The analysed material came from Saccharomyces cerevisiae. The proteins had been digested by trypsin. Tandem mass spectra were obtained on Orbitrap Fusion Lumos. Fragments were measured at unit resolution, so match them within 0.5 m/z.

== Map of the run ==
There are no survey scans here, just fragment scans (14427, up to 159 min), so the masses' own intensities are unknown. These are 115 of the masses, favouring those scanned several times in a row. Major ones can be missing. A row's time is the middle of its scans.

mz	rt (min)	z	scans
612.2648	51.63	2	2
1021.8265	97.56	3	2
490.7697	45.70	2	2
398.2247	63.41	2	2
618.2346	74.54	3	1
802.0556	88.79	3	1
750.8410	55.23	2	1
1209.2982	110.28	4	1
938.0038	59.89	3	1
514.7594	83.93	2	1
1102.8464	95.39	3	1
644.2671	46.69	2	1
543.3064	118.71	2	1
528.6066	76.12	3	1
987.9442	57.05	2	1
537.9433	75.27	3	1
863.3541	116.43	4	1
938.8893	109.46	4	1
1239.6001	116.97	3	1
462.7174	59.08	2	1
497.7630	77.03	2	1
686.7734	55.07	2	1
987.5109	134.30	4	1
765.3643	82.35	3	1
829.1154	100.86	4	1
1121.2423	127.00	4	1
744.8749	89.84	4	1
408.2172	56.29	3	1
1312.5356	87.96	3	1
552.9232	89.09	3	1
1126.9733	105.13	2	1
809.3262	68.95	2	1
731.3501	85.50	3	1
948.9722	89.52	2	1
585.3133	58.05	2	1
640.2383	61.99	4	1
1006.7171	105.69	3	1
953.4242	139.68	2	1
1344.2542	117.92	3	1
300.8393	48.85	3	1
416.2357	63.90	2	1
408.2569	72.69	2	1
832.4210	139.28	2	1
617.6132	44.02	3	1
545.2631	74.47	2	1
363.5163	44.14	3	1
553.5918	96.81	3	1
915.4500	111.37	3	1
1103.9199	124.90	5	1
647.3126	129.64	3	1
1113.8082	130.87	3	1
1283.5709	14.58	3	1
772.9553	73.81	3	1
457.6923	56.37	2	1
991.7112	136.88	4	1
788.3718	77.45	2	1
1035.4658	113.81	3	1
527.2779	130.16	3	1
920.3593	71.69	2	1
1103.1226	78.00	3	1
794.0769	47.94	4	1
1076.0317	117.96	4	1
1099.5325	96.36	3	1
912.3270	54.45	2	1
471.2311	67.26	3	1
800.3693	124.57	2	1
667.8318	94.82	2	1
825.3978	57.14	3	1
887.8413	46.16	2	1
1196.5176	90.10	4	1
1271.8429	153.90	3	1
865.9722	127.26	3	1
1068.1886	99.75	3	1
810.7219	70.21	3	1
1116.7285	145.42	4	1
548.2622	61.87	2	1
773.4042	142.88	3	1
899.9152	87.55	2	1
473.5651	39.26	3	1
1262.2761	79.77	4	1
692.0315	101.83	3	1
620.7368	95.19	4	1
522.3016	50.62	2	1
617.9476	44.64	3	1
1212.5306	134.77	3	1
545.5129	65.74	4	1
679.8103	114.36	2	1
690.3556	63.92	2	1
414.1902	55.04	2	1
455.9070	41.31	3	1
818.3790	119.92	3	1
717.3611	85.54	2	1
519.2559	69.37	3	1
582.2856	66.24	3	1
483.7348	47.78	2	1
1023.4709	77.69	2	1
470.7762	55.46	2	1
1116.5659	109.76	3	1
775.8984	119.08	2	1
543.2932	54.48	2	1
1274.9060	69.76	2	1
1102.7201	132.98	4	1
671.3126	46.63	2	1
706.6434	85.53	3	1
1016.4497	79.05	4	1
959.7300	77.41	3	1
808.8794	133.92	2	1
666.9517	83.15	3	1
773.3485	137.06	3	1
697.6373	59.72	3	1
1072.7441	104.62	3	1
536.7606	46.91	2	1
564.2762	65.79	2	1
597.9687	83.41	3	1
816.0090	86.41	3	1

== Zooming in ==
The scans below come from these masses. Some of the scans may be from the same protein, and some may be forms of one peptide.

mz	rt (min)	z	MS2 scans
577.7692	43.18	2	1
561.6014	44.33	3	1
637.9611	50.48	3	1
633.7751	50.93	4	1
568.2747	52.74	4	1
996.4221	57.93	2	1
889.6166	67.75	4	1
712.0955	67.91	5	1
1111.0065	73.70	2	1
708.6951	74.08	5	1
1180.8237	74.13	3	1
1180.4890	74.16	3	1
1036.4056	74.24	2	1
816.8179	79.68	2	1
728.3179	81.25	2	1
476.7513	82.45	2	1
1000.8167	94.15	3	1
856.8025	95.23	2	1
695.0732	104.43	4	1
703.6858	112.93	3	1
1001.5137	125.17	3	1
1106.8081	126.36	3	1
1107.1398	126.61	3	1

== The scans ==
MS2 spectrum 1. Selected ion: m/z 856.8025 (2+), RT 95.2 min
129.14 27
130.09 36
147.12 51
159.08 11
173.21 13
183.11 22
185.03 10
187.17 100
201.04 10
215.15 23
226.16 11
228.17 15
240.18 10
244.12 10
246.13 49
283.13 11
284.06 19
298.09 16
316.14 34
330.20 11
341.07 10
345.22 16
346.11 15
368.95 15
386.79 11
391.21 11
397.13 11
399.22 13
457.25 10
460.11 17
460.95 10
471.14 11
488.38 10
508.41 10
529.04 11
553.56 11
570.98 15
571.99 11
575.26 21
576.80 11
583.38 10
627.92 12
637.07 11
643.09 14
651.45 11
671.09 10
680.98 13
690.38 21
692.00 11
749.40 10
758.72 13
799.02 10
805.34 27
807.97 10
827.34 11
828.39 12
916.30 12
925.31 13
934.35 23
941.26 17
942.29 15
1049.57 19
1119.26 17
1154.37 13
Peptide candidates:
1. TLS[Phospho]DS[Phospho]DEDDDDVVK	95%
Source protein: RNA polymerase-associated protein CTR9 (CTR9, P89105)
Fragment matches: 129.14 y1-H2O, 130.09 y1-NH3, 147.12 y1, 187.17 a2, 215.15 b2, 228.17 y2-H2O, 246.13 y2, 284.06 b3-H3PO4, 345.22 y3, 399.22 b4-H3PO4, 460.11 y4, 575.26 y5, 690.38 y6, 805.34 y7, 807.97 parent-H3PO4++, 925.31 b8-H3PO4, 934.35 y8

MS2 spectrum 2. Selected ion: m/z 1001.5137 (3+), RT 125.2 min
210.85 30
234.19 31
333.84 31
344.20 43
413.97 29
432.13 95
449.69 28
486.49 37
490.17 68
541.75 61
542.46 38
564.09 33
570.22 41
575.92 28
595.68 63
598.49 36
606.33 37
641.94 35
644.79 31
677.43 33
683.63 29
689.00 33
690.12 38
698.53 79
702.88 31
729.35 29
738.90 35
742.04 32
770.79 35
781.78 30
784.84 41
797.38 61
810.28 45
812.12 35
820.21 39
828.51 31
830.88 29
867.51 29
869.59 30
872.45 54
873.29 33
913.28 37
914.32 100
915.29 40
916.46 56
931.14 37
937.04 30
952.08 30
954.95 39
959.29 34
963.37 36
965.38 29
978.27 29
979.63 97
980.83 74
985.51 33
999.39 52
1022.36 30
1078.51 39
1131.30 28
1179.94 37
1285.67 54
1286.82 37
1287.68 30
Peptide candidates:
1. RNSLVKVPTVGS[Phospho]Y[Phospho]GVAGATLPETIPTSK	30%
2. RNSLVKVPT[Phospho]VGS[Phospho]YGVAGATLPETIPTSK	25%
3. RNSLVKVPT[Phospho]VGSY[Phospho]GVAGATLPETIPTSK	20%
4. RNSLVKVPTVGS[Phospho]YGVAGAT[Phospho]LPETIPTSK	5%
5. none of these	20%
Source protein: Increased sodium tolerance protein 2 (IST2, P38250), if the peptide is right
Fragment matches (best match): 234.19 y2, 432.13 y4, 570.22 b5, 698.53 b6, 797.38 b7, 810.28 b14++ or b15-H3PO4++, 820.21 b23+++, 872.45 y8, 873.29 y8 M+1, 954.95 y18++, 959.29 b18++, 985.51 y9, 1285.67 y13, 1286.82 y13 M+1

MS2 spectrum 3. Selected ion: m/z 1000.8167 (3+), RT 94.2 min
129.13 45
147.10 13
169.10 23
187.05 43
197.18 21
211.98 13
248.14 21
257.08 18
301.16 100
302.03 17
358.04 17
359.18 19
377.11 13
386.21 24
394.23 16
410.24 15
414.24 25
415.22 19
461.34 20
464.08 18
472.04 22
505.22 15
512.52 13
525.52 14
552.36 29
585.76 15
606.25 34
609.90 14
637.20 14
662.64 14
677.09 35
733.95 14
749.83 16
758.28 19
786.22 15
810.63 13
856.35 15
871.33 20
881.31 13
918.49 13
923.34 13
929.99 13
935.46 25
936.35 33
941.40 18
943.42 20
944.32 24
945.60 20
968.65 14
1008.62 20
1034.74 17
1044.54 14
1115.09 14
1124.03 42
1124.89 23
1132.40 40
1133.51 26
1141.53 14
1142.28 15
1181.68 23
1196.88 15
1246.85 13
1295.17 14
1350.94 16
Peptide candidates:
1. DANIKPVVNAAVNDNQS[Phospho]KVS[Phospho]VATEQTK	95%
2. DANIKPVVNAAVNDNQS[Phospho]KVSVAT[Phospho]EQTK	5%
Source protein: Increased sodium tolerance protein 2 (IST2, P38250)
Fragment matches (best match): 129.13 y1-H2O, 147.10 y1, 169.10 b2-H2O, 187.05 b2, 248.14 y2, 301.16 b3, 359.18 y3-NH3, 386.21 a4, 414.24 b4, 505.22 y4, 585.76 y10++, 606.25 y5, 943.42 y8, 1132.40 y20++, 1181.68 y21++, 1350.94 y24++

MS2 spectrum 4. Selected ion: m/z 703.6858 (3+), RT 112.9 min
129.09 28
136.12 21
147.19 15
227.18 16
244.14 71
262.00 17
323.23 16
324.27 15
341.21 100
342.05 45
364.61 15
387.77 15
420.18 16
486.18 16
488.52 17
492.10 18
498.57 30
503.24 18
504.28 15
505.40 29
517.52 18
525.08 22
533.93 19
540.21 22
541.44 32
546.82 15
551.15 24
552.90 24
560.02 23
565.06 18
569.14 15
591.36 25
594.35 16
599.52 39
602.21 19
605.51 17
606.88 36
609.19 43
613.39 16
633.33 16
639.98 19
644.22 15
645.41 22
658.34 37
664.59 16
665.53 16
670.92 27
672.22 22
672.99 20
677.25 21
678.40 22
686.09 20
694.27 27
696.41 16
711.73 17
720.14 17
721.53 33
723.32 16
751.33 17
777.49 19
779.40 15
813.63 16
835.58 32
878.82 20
Peptide candidates:
1. KDS[Phospho]NLSS[Phospho]PARDILPLPPK as its M+1 isotope	50%
2. KDSNLS[Phospho]S[Phospho]PARDILPLPPK as its M+1 isotope	30%
3. KDS[Phospho]NLS[Phospho]SPARDILPLPPK as its M+1 isotope	15%
Source protein: SAGA complex/transcription factor TFIID complex subunit TAF5 (TAF5, P38129)
Fragment matches (best match): 129.09 y1-H2O, 147.19 y1, 244.14 y2 or b2, 323.23 y3-H2O, 341.21 y3, 525.08 b4 or y9++, 540.21 b5-H3PO4, 609.19 b10++ or y11++, 670.92 parent-H3PO4+++, 777.49 y7, 835.58 b15-H3PO4++

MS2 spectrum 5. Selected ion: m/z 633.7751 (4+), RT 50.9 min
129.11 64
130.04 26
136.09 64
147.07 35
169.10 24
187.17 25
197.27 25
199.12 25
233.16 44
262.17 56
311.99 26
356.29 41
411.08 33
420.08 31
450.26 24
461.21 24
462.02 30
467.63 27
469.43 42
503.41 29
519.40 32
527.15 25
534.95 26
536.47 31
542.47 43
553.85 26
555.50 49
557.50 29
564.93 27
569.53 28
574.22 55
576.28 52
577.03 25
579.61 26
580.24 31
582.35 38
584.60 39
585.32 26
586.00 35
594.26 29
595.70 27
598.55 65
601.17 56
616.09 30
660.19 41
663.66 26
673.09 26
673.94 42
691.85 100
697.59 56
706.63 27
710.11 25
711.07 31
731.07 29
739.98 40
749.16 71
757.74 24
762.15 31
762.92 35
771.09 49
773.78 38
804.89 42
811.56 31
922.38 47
Peptide candidates:
1. KTLS[Phospho]DS[Phospho]DEDDDDVVKKPSHNK	40%
2. KT[Phospho]LSDS[Phospho]DEDDDDVVKKPSHNK	40%
3. KT[Phospho]LS[Phospho]DSDEDDDDVVKKPSHNK	15%
Source protein: RNA polymerase-associated protein CTR9 (CTR9, P89105)
Fragment matches (best match): 129.11 y1-H2O, 147.07 y1, 527.15 b9-H3PO4++ or b5-H3PO4, 576.28 y10++ or b9++, 582.35 y5, 749.16 y13++ or b12++

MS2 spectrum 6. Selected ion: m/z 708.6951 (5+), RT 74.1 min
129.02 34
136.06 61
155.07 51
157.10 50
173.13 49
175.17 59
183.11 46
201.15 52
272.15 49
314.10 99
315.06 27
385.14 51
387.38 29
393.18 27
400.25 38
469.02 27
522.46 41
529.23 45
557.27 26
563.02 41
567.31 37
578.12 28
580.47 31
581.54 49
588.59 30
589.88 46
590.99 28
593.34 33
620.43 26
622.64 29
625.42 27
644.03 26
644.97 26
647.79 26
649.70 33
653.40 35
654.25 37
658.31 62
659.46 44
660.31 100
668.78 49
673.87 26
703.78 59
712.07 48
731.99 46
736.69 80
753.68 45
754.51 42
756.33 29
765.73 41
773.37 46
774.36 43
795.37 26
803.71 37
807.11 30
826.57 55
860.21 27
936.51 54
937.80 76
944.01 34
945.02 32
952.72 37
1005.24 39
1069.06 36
Peptide candidates:
1. EAMAIS[Phospho]EHNVKDDSDLS[Phospho]DKDNEYDEEKPR	70%
2. EAMAISEHNVKDDS[Phospho]DLS[Phospho]DKDNEYDEEKPR	20%
3. EAMAIS[Phospho]EHNVKDDS[Phospho]DLSDKDNEYDEEKPR	5%
Source protein: RNA polymerase-associated protein CTR9 (CTR9, P89105)
Fragment matches (best match): 136.06 immonium Y, 157.10 y1-H2O, 173.13 a2, 175.17 y1, 201.15 b2, 272.15 y2, 387.38 y6++, 400.25 y3, 469.02 y7++, 529.23 y4, 647.79 y10++, 658.31 y5, 712.07 b13-H3PO4++ or y11++, 756.33 y6-NH3, 773.37 y6, 795.37 b14-H2O++, 826.57 y20+++, 936.51 y7

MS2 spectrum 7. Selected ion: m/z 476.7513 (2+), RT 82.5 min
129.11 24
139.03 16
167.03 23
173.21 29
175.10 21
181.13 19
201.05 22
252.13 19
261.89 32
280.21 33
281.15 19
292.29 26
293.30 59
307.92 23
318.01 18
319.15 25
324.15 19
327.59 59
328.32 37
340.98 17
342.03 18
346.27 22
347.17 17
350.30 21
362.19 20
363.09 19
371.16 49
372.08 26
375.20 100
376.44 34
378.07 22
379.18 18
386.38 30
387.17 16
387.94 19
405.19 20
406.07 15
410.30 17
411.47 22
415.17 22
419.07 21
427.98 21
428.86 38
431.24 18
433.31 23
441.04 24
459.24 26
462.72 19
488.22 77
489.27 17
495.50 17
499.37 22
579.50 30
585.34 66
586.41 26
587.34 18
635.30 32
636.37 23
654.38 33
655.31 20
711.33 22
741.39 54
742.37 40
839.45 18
Peptide candidates:
1. ISS[Phospho]PLLSR	98%
Source protein: Transcriptional activator/repressor GIS1 (GIS1, Q03833)
Fragment matches: 173.21 a2, 175.10 y1, 201.05 b2, 261.89 y2, 293.30 y5++, 371.16 y7-H3PO4++, 375.20 y3, 427.98 parent-H3PO4++, 488.22 y4, 489.27 y4 M+1, 585.34 y5, 586.41 y5 M+1, 654.38 y6-H3PO4, 741.39 y7-H3PO4, 839.45 y7

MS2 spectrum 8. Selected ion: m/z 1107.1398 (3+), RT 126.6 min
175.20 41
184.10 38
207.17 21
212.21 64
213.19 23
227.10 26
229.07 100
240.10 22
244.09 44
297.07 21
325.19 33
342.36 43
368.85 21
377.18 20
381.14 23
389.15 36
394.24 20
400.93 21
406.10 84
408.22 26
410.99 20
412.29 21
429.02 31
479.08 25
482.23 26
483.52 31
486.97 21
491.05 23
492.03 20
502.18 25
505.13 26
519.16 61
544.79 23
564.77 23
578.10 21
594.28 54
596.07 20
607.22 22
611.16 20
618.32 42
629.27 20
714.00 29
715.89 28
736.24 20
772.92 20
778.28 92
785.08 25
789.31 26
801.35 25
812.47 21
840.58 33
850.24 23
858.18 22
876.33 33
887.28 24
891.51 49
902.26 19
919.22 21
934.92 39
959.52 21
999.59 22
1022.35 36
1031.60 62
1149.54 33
Peptide candidates:
1. NNLSAEPNLTTSSADDT[Phospho]DEENELC[Carbamidomethyl]VIC[Carbamidomethyl]AR as its M+1 isotope	25%
2. NNLSAEPNLTTS[Phospho]SADDTDEENELC[Carbamidomethyl]VIC[Carbamidomethyl]AR as its M+1 isotope	20%
3. NNLSAEPNLTTSS[Phospho]ADDTDEENELC[Carbamidomethyl]VIC[Carbamidomethyl]AR as its M+1 isotope	15%
4. NNLSAEPNLT[Phospho]TSSADDTDEENELC[Carbamidomethyl]VIC[Carbamidomethyl]AR as its M+1 isotope	15%
5. none of these	25%
Source protein: E3 ubiquitin-protein ligase HEL2 (HEL2, Q05580), if the peptide is right
Fragment matches (best match): 175.20 y1, 229.07 b2, 342.36 b3, 406.10 y3, 429.02 b4, 482.23 b5-H2O, 502.18 y4-NH3, 519.16 y4, 611.16 b6-H2O, 618.32 y5, 629.27 b6, 778.28 y6, 840.58 b8, 891.51 y7, 902.26 y14++

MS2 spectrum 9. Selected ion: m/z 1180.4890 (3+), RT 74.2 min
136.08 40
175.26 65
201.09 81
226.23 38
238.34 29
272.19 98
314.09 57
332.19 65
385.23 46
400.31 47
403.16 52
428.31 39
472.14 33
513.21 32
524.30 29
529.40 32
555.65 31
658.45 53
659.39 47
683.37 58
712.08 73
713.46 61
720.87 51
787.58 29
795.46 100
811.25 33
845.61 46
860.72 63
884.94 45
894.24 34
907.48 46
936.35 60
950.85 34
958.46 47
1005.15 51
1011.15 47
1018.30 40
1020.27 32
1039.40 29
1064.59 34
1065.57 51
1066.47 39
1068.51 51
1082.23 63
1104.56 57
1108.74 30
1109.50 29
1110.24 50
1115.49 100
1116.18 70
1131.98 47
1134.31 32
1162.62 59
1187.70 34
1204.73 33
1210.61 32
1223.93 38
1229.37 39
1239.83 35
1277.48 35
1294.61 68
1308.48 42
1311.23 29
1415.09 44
Peptide candidates:
1. EAMAISEHNVKDDS[Phospho]DLS[Phospho]DKDNEYDEEKPR	90%
2. EAMAIS[Phospho]EHNVKDDS[Phospho]DLSDKDNEYDEEKPR	5%
Source protein: RNA polymerase-associated protein CTR9 (CTR9, P89105)
Fragment matches (best match): 136.08 immonium Y, 175.26 y1, 201.09 b2, 272.19 y2, 332.19 b3, 385.23 b4-H2O, 400.31 y3, 403.16 b4, 524.30 y8-H2O++, 529.40 y4, 658.45 y5, 720.87 b13++, 787.58 y19-H3PO4+++ or b20+++, 936.35 y7, 1065.57 y8, 1066.47 y8 M+1, 1131.98 b20-H3PO4++, 1210.61 b11, 1294.61 y10

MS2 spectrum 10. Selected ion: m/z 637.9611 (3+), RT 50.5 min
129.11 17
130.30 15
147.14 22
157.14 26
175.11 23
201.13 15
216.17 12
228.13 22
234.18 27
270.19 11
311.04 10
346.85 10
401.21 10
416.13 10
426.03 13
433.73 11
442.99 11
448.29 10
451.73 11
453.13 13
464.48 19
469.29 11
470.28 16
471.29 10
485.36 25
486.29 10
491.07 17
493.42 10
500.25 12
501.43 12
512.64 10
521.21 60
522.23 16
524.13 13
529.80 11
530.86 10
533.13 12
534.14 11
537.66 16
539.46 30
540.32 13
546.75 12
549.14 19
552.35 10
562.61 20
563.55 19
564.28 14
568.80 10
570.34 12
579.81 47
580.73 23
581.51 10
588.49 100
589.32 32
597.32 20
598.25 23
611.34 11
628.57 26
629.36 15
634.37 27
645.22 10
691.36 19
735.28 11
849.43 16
Peptide candidates:
1. SSAESSNATNNNTLGTESK	99%
Source protein: Increased sodium tolerance protein 2 (IST2, P38250)
Fragment matches: 129.11 y1-H2O, 147.14 y1, 175.11 b2, 216.17 y2-H2O, 228.13 b3-H2O, 234.18 y2, 521.21 y5, 522.23 y5 M+1, 539.46 y10++, 634.37 y6, 849.43 y8

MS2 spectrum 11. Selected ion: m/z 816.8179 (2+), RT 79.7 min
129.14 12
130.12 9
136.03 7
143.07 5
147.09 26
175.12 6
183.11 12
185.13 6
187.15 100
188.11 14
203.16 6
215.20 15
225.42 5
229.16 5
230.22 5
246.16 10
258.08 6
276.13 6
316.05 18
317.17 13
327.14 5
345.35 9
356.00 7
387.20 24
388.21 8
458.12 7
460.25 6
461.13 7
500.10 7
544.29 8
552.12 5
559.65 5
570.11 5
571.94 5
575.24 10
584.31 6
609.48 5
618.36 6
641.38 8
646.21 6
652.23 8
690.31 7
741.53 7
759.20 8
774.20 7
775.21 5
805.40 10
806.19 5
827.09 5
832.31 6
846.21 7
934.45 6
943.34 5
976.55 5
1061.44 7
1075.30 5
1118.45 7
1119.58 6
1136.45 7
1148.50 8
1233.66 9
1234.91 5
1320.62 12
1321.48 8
Relative to scan 1, the neutral mass is about 79.97 Da lighter. The peaks in common include that scan's y1, y2, y3, y4, y5, y6, y7 and y8.
Peptide candidates:
1. TLSDS[Phospho]DEDDDDVVK	50%
2. TLS[Phospho]DSDEDDDDVVK	45%
Source protein: RNA polymerase-associated protein CTR9 (CTR9, P89105)
Fragment matches (best match): 129.14 y1-H2O, 147.09 y1, 187.15 a2, 215.20 b2, 229.16 y2-NH3, 246.16 y2, 327.14 y3-H2O, 345.35 y3, 460.25 y4, 575.24 y5, 584.31 b5, 690.31 y6, 805.40 y7, 934.45 y8, 943.34 b8, 1075.30 b10-H3PO4, 1118.45 y10-H3PO4, 1119.58 y10-H3PO4 M+1, 1320.62 y12-H3PO4, 1321.48 y12-H3PO4 M+1

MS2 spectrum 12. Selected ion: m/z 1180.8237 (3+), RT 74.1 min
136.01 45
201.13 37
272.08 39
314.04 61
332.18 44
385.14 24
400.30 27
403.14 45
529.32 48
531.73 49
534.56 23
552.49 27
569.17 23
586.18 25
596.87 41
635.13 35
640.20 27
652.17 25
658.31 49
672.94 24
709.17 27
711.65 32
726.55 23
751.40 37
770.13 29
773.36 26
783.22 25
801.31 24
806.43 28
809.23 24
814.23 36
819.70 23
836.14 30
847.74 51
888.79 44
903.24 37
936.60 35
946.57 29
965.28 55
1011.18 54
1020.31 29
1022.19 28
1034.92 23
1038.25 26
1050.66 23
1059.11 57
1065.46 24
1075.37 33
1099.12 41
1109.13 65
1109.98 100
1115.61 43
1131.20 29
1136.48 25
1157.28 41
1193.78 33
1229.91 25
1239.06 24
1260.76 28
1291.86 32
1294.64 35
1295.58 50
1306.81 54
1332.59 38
Peptide candidates:
1. EAMAIS[Phospho]EHNVKDDS[Phospho]DLSDKDNEYDEEKPR as its M+1 isotope	55%
2. EAMAISEHNVKDDS[Phospho]DLS[Phospho]DKDNEYDEEKPR as its M+1 isotope	20%
3. EAMAIS[Phospho]EHNVKDDSDLS[Phospho]DKDNEYDEEKPR as its M+1 isotope	20%
Source protein: RNA polymerase-associated protein CTR9 (CTR9, P89105)
Fragment matches (best match): 136.01 immonium Y, 201.13 b2, 272.08 y2, 332.18 b3, 385.14 b4-H2O, 400.30 y3, 403.14 b4, 529.32 y4, 569.17 b15-H3PO4+++, 596.87 b11-H3PO4++, 658.31 y5, 773.36 y6, 936.60 y7, 1050.66 b18-H2O++, 1065.46 y8, 1239.06 y20++, 1294.64 y10

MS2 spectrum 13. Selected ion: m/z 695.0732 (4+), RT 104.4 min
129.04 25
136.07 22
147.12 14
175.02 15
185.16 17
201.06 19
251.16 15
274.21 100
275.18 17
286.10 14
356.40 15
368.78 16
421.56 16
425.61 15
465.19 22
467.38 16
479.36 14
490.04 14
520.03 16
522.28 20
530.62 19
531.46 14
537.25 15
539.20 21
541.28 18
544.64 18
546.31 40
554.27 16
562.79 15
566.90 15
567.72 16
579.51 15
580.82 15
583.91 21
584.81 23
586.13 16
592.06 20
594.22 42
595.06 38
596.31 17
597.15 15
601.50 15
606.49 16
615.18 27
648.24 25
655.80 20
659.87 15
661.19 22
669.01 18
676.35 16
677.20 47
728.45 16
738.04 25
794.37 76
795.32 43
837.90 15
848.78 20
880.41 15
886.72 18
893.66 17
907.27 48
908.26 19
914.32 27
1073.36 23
Peptide candidates:
1. ERDDYDLPSISSLPGSSS[Phospho]GSRTDVR as its M+1 isotope	30%
2. ERDDYDLPSISSLPGSSSGS[Phospho]RTDVR as its M+1 isotope	25%
3. ERDDYDLPSISSLPGSS[Phospho]SGSRTDVR as its M+1 isotope	15%
4. ERDDYDLPSISSLPGS[Phospho]SSGSRTDVR as its M+1 isotope	10%
5. none of these	20%
Source protein: E3 ubiquitin-protein ligase HEL2 (HEL2, Q05580), if the peptide is right
Fragment matches (best match): 136.07 immonium Y, 175.02 y1, 201.06 b3++, 274.21 y2, 286.10 b2, 479.36 y8++, 546.31 b9++, 562.79 y16+++, 661.19 b5-H2O, 794.37 b6, 795.32 b6 M+1, 907.27 b7, 908.26 b7 M+1

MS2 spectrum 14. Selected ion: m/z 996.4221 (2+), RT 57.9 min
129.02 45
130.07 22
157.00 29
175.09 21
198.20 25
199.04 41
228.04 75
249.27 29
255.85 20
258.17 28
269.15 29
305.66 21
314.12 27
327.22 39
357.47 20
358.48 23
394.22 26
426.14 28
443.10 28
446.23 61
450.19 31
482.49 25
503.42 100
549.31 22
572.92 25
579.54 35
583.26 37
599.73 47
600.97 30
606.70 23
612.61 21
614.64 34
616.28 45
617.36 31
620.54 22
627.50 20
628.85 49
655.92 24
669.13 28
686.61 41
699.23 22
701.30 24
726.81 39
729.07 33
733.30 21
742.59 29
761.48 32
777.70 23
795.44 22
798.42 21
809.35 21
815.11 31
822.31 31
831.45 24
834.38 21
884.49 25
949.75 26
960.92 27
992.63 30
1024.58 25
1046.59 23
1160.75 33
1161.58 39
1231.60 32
Against scan 10, this peptide measures about 79.97 Da heavier. Shared peaks include scan 10's b2. Shifted by that mass, divided by the ion's charge: that scan's y2 to 314.12, y10++ to 579.54.
Peptide candidates:
1. SSAESSNATNNNTLGTES[Phospho]K	95%
Source protein: Increased sodium tolerance protein 2 (IST2, P38250)
Fragment matches: 129.02 y1-H2O, 157.00 b2-H2O, 175.09 b2, 228.04 b3-H2O, 314.12 y2, 426.14 y3-NH3, 443.10 y3, 446.23 y4-H3PO4, 549.31 b6, 579.54 y10++, 616.28 y6-H3PO4 or y12-H3PO4++, 798.42 y7-NH3, 809.35 y15++, 815.11 y7, 831.45 y8-H3PO4, 1160.75 y11-H3PO4, 1231.60 y12-H3PO4

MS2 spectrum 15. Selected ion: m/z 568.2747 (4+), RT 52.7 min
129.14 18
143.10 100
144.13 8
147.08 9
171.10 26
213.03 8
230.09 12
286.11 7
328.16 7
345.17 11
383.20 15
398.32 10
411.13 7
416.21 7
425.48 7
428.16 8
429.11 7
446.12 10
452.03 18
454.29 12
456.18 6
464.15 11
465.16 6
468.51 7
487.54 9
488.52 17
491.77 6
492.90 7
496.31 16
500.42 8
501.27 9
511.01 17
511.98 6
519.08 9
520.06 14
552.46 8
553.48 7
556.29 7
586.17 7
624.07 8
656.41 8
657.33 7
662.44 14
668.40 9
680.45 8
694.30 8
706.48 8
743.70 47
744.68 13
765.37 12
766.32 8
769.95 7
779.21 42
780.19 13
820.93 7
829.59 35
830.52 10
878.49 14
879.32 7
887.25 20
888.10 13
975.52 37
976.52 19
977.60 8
Peptide candidates:
1. AVDNDTAGS[Phospho]AGKKPLATESTEK	85%
2. AVDNDT[Phospho]AGSAGKKPLATESTEK	15%
Source protein: Increased sodium tolerance protein 2 (IST2, P38250)
Fragment matches (best match): 129.14 y1-H2O, 143.10 a2, 147.08 y1, 171.10 b2, 286.11 b3, 383.20 b4-NH3 or y7++, 464.15 y4, 488.52 y9++, 552.46 y10++ or y16+++, 662.44 y19+++, 680.45 y13++, 694.30 y6, 743.70 y15-H3PO4++, 765.37 y7, 766.32 y7 M+1, 779.21 y16-H3PO4++, 829.59 y17-H3PO4++, 878.49 y8, 879.32 y8 M+1, 887.25 y18-H3PO4++, 975.52 y9, 976.52 y9 M+1

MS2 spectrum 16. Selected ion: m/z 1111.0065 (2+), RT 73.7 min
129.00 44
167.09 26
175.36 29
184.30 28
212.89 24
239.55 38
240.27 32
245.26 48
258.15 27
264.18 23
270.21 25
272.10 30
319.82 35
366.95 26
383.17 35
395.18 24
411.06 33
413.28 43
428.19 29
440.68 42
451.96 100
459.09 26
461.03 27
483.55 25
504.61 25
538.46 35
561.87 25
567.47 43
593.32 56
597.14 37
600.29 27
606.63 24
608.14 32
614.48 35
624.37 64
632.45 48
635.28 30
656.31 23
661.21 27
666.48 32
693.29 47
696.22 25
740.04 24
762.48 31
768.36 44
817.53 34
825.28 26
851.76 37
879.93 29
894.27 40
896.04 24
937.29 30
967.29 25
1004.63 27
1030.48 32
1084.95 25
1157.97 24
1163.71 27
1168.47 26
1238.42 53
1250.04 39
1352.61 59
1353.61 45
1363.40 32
Peptide candidates:
1. QESNPSILNNNTNNNDNYR	90%
Source protein: Transcriptional activator/repressor GIS1 (GIS1, Q03833)
Fragment matches: 258.15 b2, 451.96 y3, 459.09 b4, 567.47 y4, 1238.42 y10, 1352.61 y11, 1353.61 y11 M+1

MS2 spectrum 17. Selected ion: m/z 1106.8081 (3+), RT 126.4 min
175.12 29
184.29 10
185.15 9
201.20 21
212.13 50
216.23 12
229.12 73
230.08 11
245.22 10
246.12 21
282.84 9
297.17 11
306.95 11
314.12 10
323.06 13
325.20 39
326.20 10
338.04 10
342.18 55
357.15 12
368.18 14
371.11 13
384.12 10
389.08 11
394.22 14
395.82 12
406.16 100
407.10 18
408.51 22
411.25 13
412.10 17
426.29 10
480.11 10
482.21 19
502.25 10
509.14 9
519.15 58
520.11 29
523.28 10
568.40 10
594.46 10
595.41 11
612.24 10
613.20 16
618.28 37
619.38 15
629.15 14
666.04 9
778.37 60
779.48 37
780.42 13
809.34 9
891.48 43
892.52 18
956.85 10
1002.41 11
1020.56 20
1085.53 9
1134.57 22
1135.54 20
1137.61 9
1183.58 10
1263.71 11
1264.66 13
Peptide candidates:
1. NNLSAEPNLT[Phospho]TSSADDTDEENELC[Carbamidomethyl]VIC[Carbamidomethyl]AR	20%
2. NNLSAEPNLTTS[Phospho]SADDTDEENELC[Carbamidomethyl]VIC[Carbamidomethyl]AR	20%
3. NNLSAEPNLTTSSADDT[Phospho]DEENELC[Carbamidomethyl]VIC[Carbamidomethyl]AR	20%
4. NNLSAEPNLTTSS[Phospho]ADDTDEENELC[Carbamidomethyl]VIC[Carbamidomethyl]AR	20%
5. none of these	20%
Source protein: E3 ubiquitin-protein ligase HEL2 (HEL2, Q05580), if the peptide is right
Fragment matches (best match): 175.12 y1, 212.13 b2-NH3, 229.12 b2, 246.12 y2, 314.12 a3, 325.20 b3-NH3, 342.18 b3, 406.16 y3, 407.10 y3 M+1, 411.25 b4-H2O, 482.21 b5-H2O, 502.25 y4-NH3, 519.15 y4, 612.24 b6-NH3, 618.28 y5, 619.38 y5 M+1, 629.15 b6, 778.37 y6, 779.48 y6 M+1, 891.48 y7, 892.52 y7 M+1, 1020.56 y8, 1134.57 y9, 1137.61 b11-H3PO4, 1183.58 y20++, 1263.71 y10

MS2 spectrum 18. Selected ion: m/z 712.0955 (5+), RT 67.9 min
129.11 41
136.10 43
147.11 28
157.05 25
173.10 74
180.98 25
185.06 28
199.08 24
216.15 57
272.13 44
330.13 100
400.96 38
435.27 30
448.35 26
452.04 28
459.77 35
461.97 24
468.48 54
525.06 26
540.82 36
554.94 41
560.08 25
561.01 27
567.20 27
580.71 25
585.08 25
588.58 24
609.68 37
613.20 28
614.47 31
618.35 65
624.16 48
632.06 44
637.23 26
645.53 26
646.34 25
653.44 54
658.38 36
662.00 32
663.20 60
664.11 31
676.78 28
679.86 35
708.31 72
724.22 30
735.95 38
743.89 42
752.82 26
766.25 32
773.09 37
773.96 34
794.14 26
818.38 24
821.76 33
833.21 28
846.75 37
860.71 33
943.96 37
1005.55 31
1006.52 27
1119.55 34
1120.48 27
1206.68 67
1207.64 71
Peptide candidates:
1. EAM[Oxidation]AIS[Phospho]EHNVKDDSDLS[Phospho]DKDNEYDEEKPR as its M+1 isotope	25%
2. EAM[Oxidation]AIS[Phospho]EHNVKDDS[Phospho]DLSDKDNEYDEEKPR as its M+1 isotope	15%
3. EAM[Oxidation]AISEHNVKDDS[Phospho]DLS[Phospho]DKDNEYDEEKPR as its M+1 isotope	10%
4. none of these	50%
Source protein: RNA polymerase-associated protein CTR9 (CTR9, P89105), if the peptide is right
Fragment matches (best match): 136.10 immonium Y, 157.05 y1-H2O, 173.10 a2, 272.13 y2, 658.38 y5, 708.31 parent-H2O^5

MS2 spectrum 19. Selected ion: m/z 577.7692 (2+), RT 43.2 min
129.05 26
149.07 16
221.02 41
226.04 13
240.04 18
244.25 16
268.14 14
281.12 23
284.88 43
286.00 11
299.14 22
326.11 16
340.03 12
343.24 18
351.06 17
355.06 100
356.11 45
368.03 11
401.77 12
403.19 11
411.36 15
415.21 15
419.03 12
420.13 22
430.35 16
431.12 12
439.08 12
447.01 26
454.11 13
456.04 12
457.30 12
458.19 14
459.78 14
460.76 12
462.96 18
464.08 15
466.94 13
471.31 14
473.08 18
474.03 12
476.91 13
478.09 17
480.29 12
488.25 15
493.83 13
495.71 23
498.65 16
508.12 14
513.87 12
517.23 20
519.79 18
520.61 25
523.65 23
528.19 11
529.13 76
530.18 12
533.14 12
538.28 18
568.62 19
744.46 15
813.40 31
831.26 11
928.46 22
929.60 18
Peptide candidates:
1. KDS[Phospho]NLSSPAR	95%
Source protein: SAGA complex/transcription factor TFIID complex subunit TAF5 (TAF5, P38129)
Fragment matches: 226.04 b2-H2O, 244.25 b2, 343.24 y3, 430.35 y4, 508.12 b4-NH3, 513.87 y9++, 517.23 y5, 529.13 parent-H3PO4++, 568.62 parent-H2O++, 744.46 y7, 813.40 y8-H3PO4, 928.46 y9-H3PO4

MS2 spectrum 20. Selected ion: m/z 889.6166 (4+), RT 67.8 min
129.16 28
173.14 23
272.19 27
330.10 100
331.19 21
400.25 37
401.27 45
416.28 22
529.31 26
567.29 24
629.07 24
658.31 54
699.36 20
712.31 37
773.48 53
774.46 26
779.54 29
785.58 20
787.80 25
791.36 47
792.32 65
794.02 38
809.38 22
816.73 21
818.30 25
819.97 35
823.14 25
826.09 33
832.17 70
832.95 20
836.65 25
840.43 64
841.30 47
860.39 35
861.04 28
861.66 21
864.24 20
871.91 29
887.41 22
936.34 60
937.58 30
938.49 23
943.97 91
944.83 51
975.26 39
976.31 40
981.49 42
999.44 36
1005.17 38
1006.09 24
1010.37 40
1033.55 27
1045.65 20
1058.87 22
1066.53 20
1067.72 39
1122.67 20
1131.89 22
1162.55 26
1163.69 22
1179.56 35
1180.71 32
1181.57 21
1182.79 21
Compared with scan 9, this peptide measures about 15.99 Da heavier. Recurring here: that scan's y2, y3, y4, y5 and y7.
Peptide candidates:
1. EAM[Oxidation]AISEHNVKDDS[Phospho]DLS[Phospho]DKDNEYDEEKPR	60%
2. EAM[Oxidation]AIS[Phospho]EHNVKDDSDLS[Phospho]DKDNEYDEEKPR	25%
3. none of these	15%
Source protein: RNA polymerase-associated protein CTR9 (CTR9, P89105)
Fragment matches (best match): 173.14 a2, 272.19 y2, 400.25 y3, 529.31 y4, 658.31 y5, 712.31 b18+++ or y11++, 773.48 y6, 774.46 y6 M+1, 819.97 y19+++, 860.39 y14-H3PO4++, 936.34 y7, 999.44 b9, 1010.37 b17++, 1067.72 b18++, 1122.67 b19-H2O++, 1131.89 b19++, 1162.55 y9-NH3, 1163.69 y9-NH3 M+1, 1179.56 y9, 1180.71 y9 M+1

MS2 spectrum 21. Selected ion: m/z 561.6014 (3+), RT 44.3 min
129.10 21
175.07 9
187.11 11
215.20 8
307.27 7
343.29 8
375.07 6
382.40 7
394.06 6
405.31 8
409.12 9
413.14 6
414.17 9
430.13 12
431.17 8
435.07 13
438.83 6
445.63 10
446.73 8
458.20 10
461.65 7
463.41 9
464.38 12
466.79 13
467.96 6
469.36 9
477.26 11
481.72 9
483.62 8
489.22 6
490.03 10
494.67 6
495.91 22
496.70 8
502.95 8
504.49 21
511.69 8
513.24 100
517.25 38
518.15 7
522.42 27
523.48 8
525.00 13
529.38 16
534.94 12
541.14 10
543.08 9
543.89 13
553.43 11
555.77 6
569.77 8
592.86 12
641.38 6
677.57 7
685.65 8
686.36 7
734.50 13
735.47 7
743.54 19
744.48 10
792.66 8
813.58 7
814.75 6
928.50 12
Against scan 19, the neutral mass is about 528.26 Da heavier. Recurring here: scan 19's y3, y4 and y5.
Peptide candidates:
1. VDGEKKDS[Phospho]NLSSPAR	98%
Source protein: SAGA complex/transcription factor TFIID complex subunit TAF5 (TAF5, P38129)
Fragment matches: 175.07 y1, 187.11 a2, 215.20 b2, 343.29 y3, 430.13 y4, 513.24 y9++, 517.25 y5, 518.15 y5 M+1, 534.94 b10-H3PO4++, 555.77 parent-H2O+++, 592.86 y11-H3PO4++, 743.54 y14-H3PO4++, 792.66 y14++, 928.50 y9-H3PO4

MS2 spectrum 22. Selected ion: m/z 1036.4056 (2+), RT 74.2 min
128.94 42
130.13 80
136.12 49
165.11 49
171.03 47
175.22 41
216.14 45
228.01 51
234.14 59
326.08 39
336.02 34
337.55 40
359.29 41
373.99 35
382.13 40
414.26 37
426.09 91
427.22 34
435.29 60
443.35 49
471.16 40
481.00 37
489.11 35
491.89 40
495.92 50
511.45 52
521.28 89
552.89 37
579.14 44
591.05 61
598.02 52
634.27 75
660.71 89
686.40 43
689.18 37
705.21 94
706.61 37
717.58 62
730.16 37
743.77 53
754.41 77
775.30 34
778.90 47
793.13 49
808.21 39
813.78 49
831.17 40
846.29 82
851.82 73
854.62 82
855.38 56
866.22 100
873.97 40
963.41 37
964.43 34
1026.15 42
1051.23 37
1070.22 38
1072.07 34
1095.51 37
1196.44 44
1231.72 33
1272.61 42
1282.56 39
Peptide candidates:
1. SSAES[Phospho]SNAT[Phospho]NNNTLGTESK	20%
2. SSAES[Phospho]S[Phospho]NATNNNTLGTESK	20%
3. SSAES[Phospho]SNATNNNT[Phospho]LGTESK	10%
4. SSAESS[Phospho]NAT[Phospho]NNNTLGTESK	10%
5. none of these	40%
Source protein: Increased sodium tolerance protein 2 (IST2, P38250), if the peptide is right
Fragment matches (best match): 175.22 b2, 234.14 y2, 521.28 y5, 634.27 y6, 963.41 y9, 1231.72 y12-H3PO4

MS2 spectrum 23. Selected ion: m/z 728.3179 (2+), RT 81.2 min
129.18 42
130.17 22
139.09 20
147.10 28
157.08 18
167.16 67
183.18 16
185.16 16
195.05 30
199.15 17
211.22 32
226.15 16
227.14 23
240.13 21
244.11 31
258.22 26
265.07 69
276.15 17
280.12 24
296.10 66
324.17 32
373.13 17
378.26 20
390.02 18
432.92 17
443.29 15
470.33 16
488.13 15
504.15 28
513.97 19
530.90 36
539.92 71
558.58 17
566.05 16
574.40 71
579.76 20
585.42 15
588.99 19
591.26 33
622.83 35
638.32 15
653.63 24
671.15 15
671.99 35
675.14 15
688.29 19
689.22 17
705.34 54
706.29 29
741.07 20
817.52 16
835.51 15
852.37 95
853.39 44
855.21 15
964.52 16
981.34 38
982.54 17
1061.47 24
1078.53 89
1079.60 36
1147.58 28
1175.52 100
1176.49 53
Peptide candidates:
1. IPS[Phospho]PEFNSNNEK	99%
Source protein: Increased sodium tolerance protein 2 (IST2, P38250)
Fragment matches: 129.18 y1-H2O, 147.10 y1, 183.18 a2, 211.22 b2, 258.22 y2-H2O, 276.15 y2, 280.12 b3-H3PO4, 373.13 y3-NH3, 378.26 b3, 504.15 y4, 539.92 y9++, 574.40 y10-H3PO4++, 591.26 y5, 622.83 y11-H3PO4++, 671.99 y11++, 688.29 y6-NH3, 705.34 y6, 706.29 y6 M+1, 852.37 y7, 853.39 y7 M+1, 981.34 y8, 982.54 y8 M+1, 1061.47 y9-NH3, 1078.53 y9, 1079.60 y9 M+1, 1147.58 y10-H3PO4

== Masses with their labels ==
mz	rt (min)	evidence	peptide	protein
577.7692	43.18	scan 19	KDS[Phospho]NLSSPAR	TAF5
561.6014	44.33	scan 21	VDGEKKDS[Phospho]NLSSPAR	TAF5
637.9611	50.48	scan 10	SSAESSNATNNNTLGTESK	IST2
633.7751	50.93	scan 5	KTLS[Phospho]DS[Phospho]DEDDDDVVKKPSHNK (site uncertain)	CTR9
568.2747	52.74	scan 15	AVDNDTAGS[Phospho]AGKKPLATESTEK (site uncertain)	IST2
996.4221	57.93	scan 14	SSAESSNATNNNTLGTES[Phospho]K	IST2
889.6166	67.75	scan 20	EAM[Oxidation]AISEHNVKDDS[Phospho]DLS[Phospho]DKDNEYDEEKPR (site uncertain)	CTR9
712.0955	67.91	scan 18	EAM[Oxidation]AIS[Phospho]EHNVKDDSDLS[Phospho]DKDNEYDEEKPR as its M+1 isotope (only a guess)	CTR9, if the peptide is right
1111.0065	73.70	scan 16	QESNPSILNNNTNNNDNYR	GIS1
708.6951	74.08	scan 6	EAMAIS[Phospho]EHNVKDDSDLS[Phospho]DKDNEYDEEKPR (site uncertain)	CTR9
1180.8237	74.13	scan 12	EAMAIS[Phospho]EHNVKDDS[Phospho]DLSDKDNEYDEEKPR as its M+1 isotope (site uncertain)	CTR9
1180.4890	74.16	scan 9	EAMAISEHNVKDDS[Phospho]DLS[Phospho]DKDNEYDEEKPR (site uncertain)	CTR9
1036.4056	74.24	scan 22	SSAES[Phospho]SNAT[Phospho]NNNTLGTESK (only a guess)	IST2, if the peptide is right
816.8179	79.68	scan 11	TLSDS[Phospho]DEDDDDVVK (site uncertain)	CTR9
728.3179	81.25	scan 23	IPS[Phospho]PEFNSNNEK	IST2
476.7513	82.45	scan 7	ISS[Phospho]PLLSR	GIS1
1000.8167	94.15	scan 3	DANIKPVVNAAVNDNQS[Phospho]KVS[Phospho]VATEQTK (site uncertain)	IST2
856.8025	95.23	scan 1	TLS[Phospho]DS[Phospho]DEDDDDVVK	CTR9
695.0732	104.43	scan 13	ERDDYDLPSISSLPGSSS[Phospho]GSRTDVR as its M+1 isotope (only a guess)	HEL2, if the peptide is right
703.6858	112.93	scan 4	KDS[Phospho]NLSS[Phospho]PARDILPLPPK as its M+1 isotope (site uncertain)	TAF5
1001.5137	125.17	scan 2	RNSLVKVPTVGS[Phospho]Y[Phospho]GVAGATLPETIPTSK (only a guess)	IST2, if the peptide is right
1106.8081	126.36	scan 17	NNLSAEPNLT[Phospho]TSSADDTDEENELC[Carbamidomethyl]VIC[Carbamidomethyl]AR (only a guess)	HEL2, if the peptide is right
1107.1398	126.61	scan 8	NNLSAEPNLTTSSADDT[Phospho]DEENELC[Carbamidomethyl]VIC[Carbamidomethyl]AR as its M+1 isotope (only a guess)	HEL2, if the peptide is right

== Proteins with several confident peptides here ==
- Scans 1, 5, 6, 9, 11, 12 and 20: 3 peptides of RNA polymerase-associated protein CTR9 (CTR9, P89105). These scans cover residues 961-989 and 1012-1032 of its 1077 residues. Scan 18 may belong here too.
- Scans 3, 10, 14, 15 and 23: 4 peptides of Increased sodium tolerance protein 2 (IST2, P38250). These scans cover residues 619-630, 696-717, 763-781 and 828-854 of its 946 residues. Scans 2 and 22 may belong here too.
- Scans 4, 19 and 21: 3 peptides of SAGA complex/transcription factor TFIID complex subunit TAF5 (TAF5, P38129). These scans cover residues 404-426 of its 798 residues.
- Scans 7 and 16: 2 peptides of Transcriptional activator/repressor GIS1 (GIS1, Q03833). These scans cover residues 423-430 and 778-796 of its 894 residues.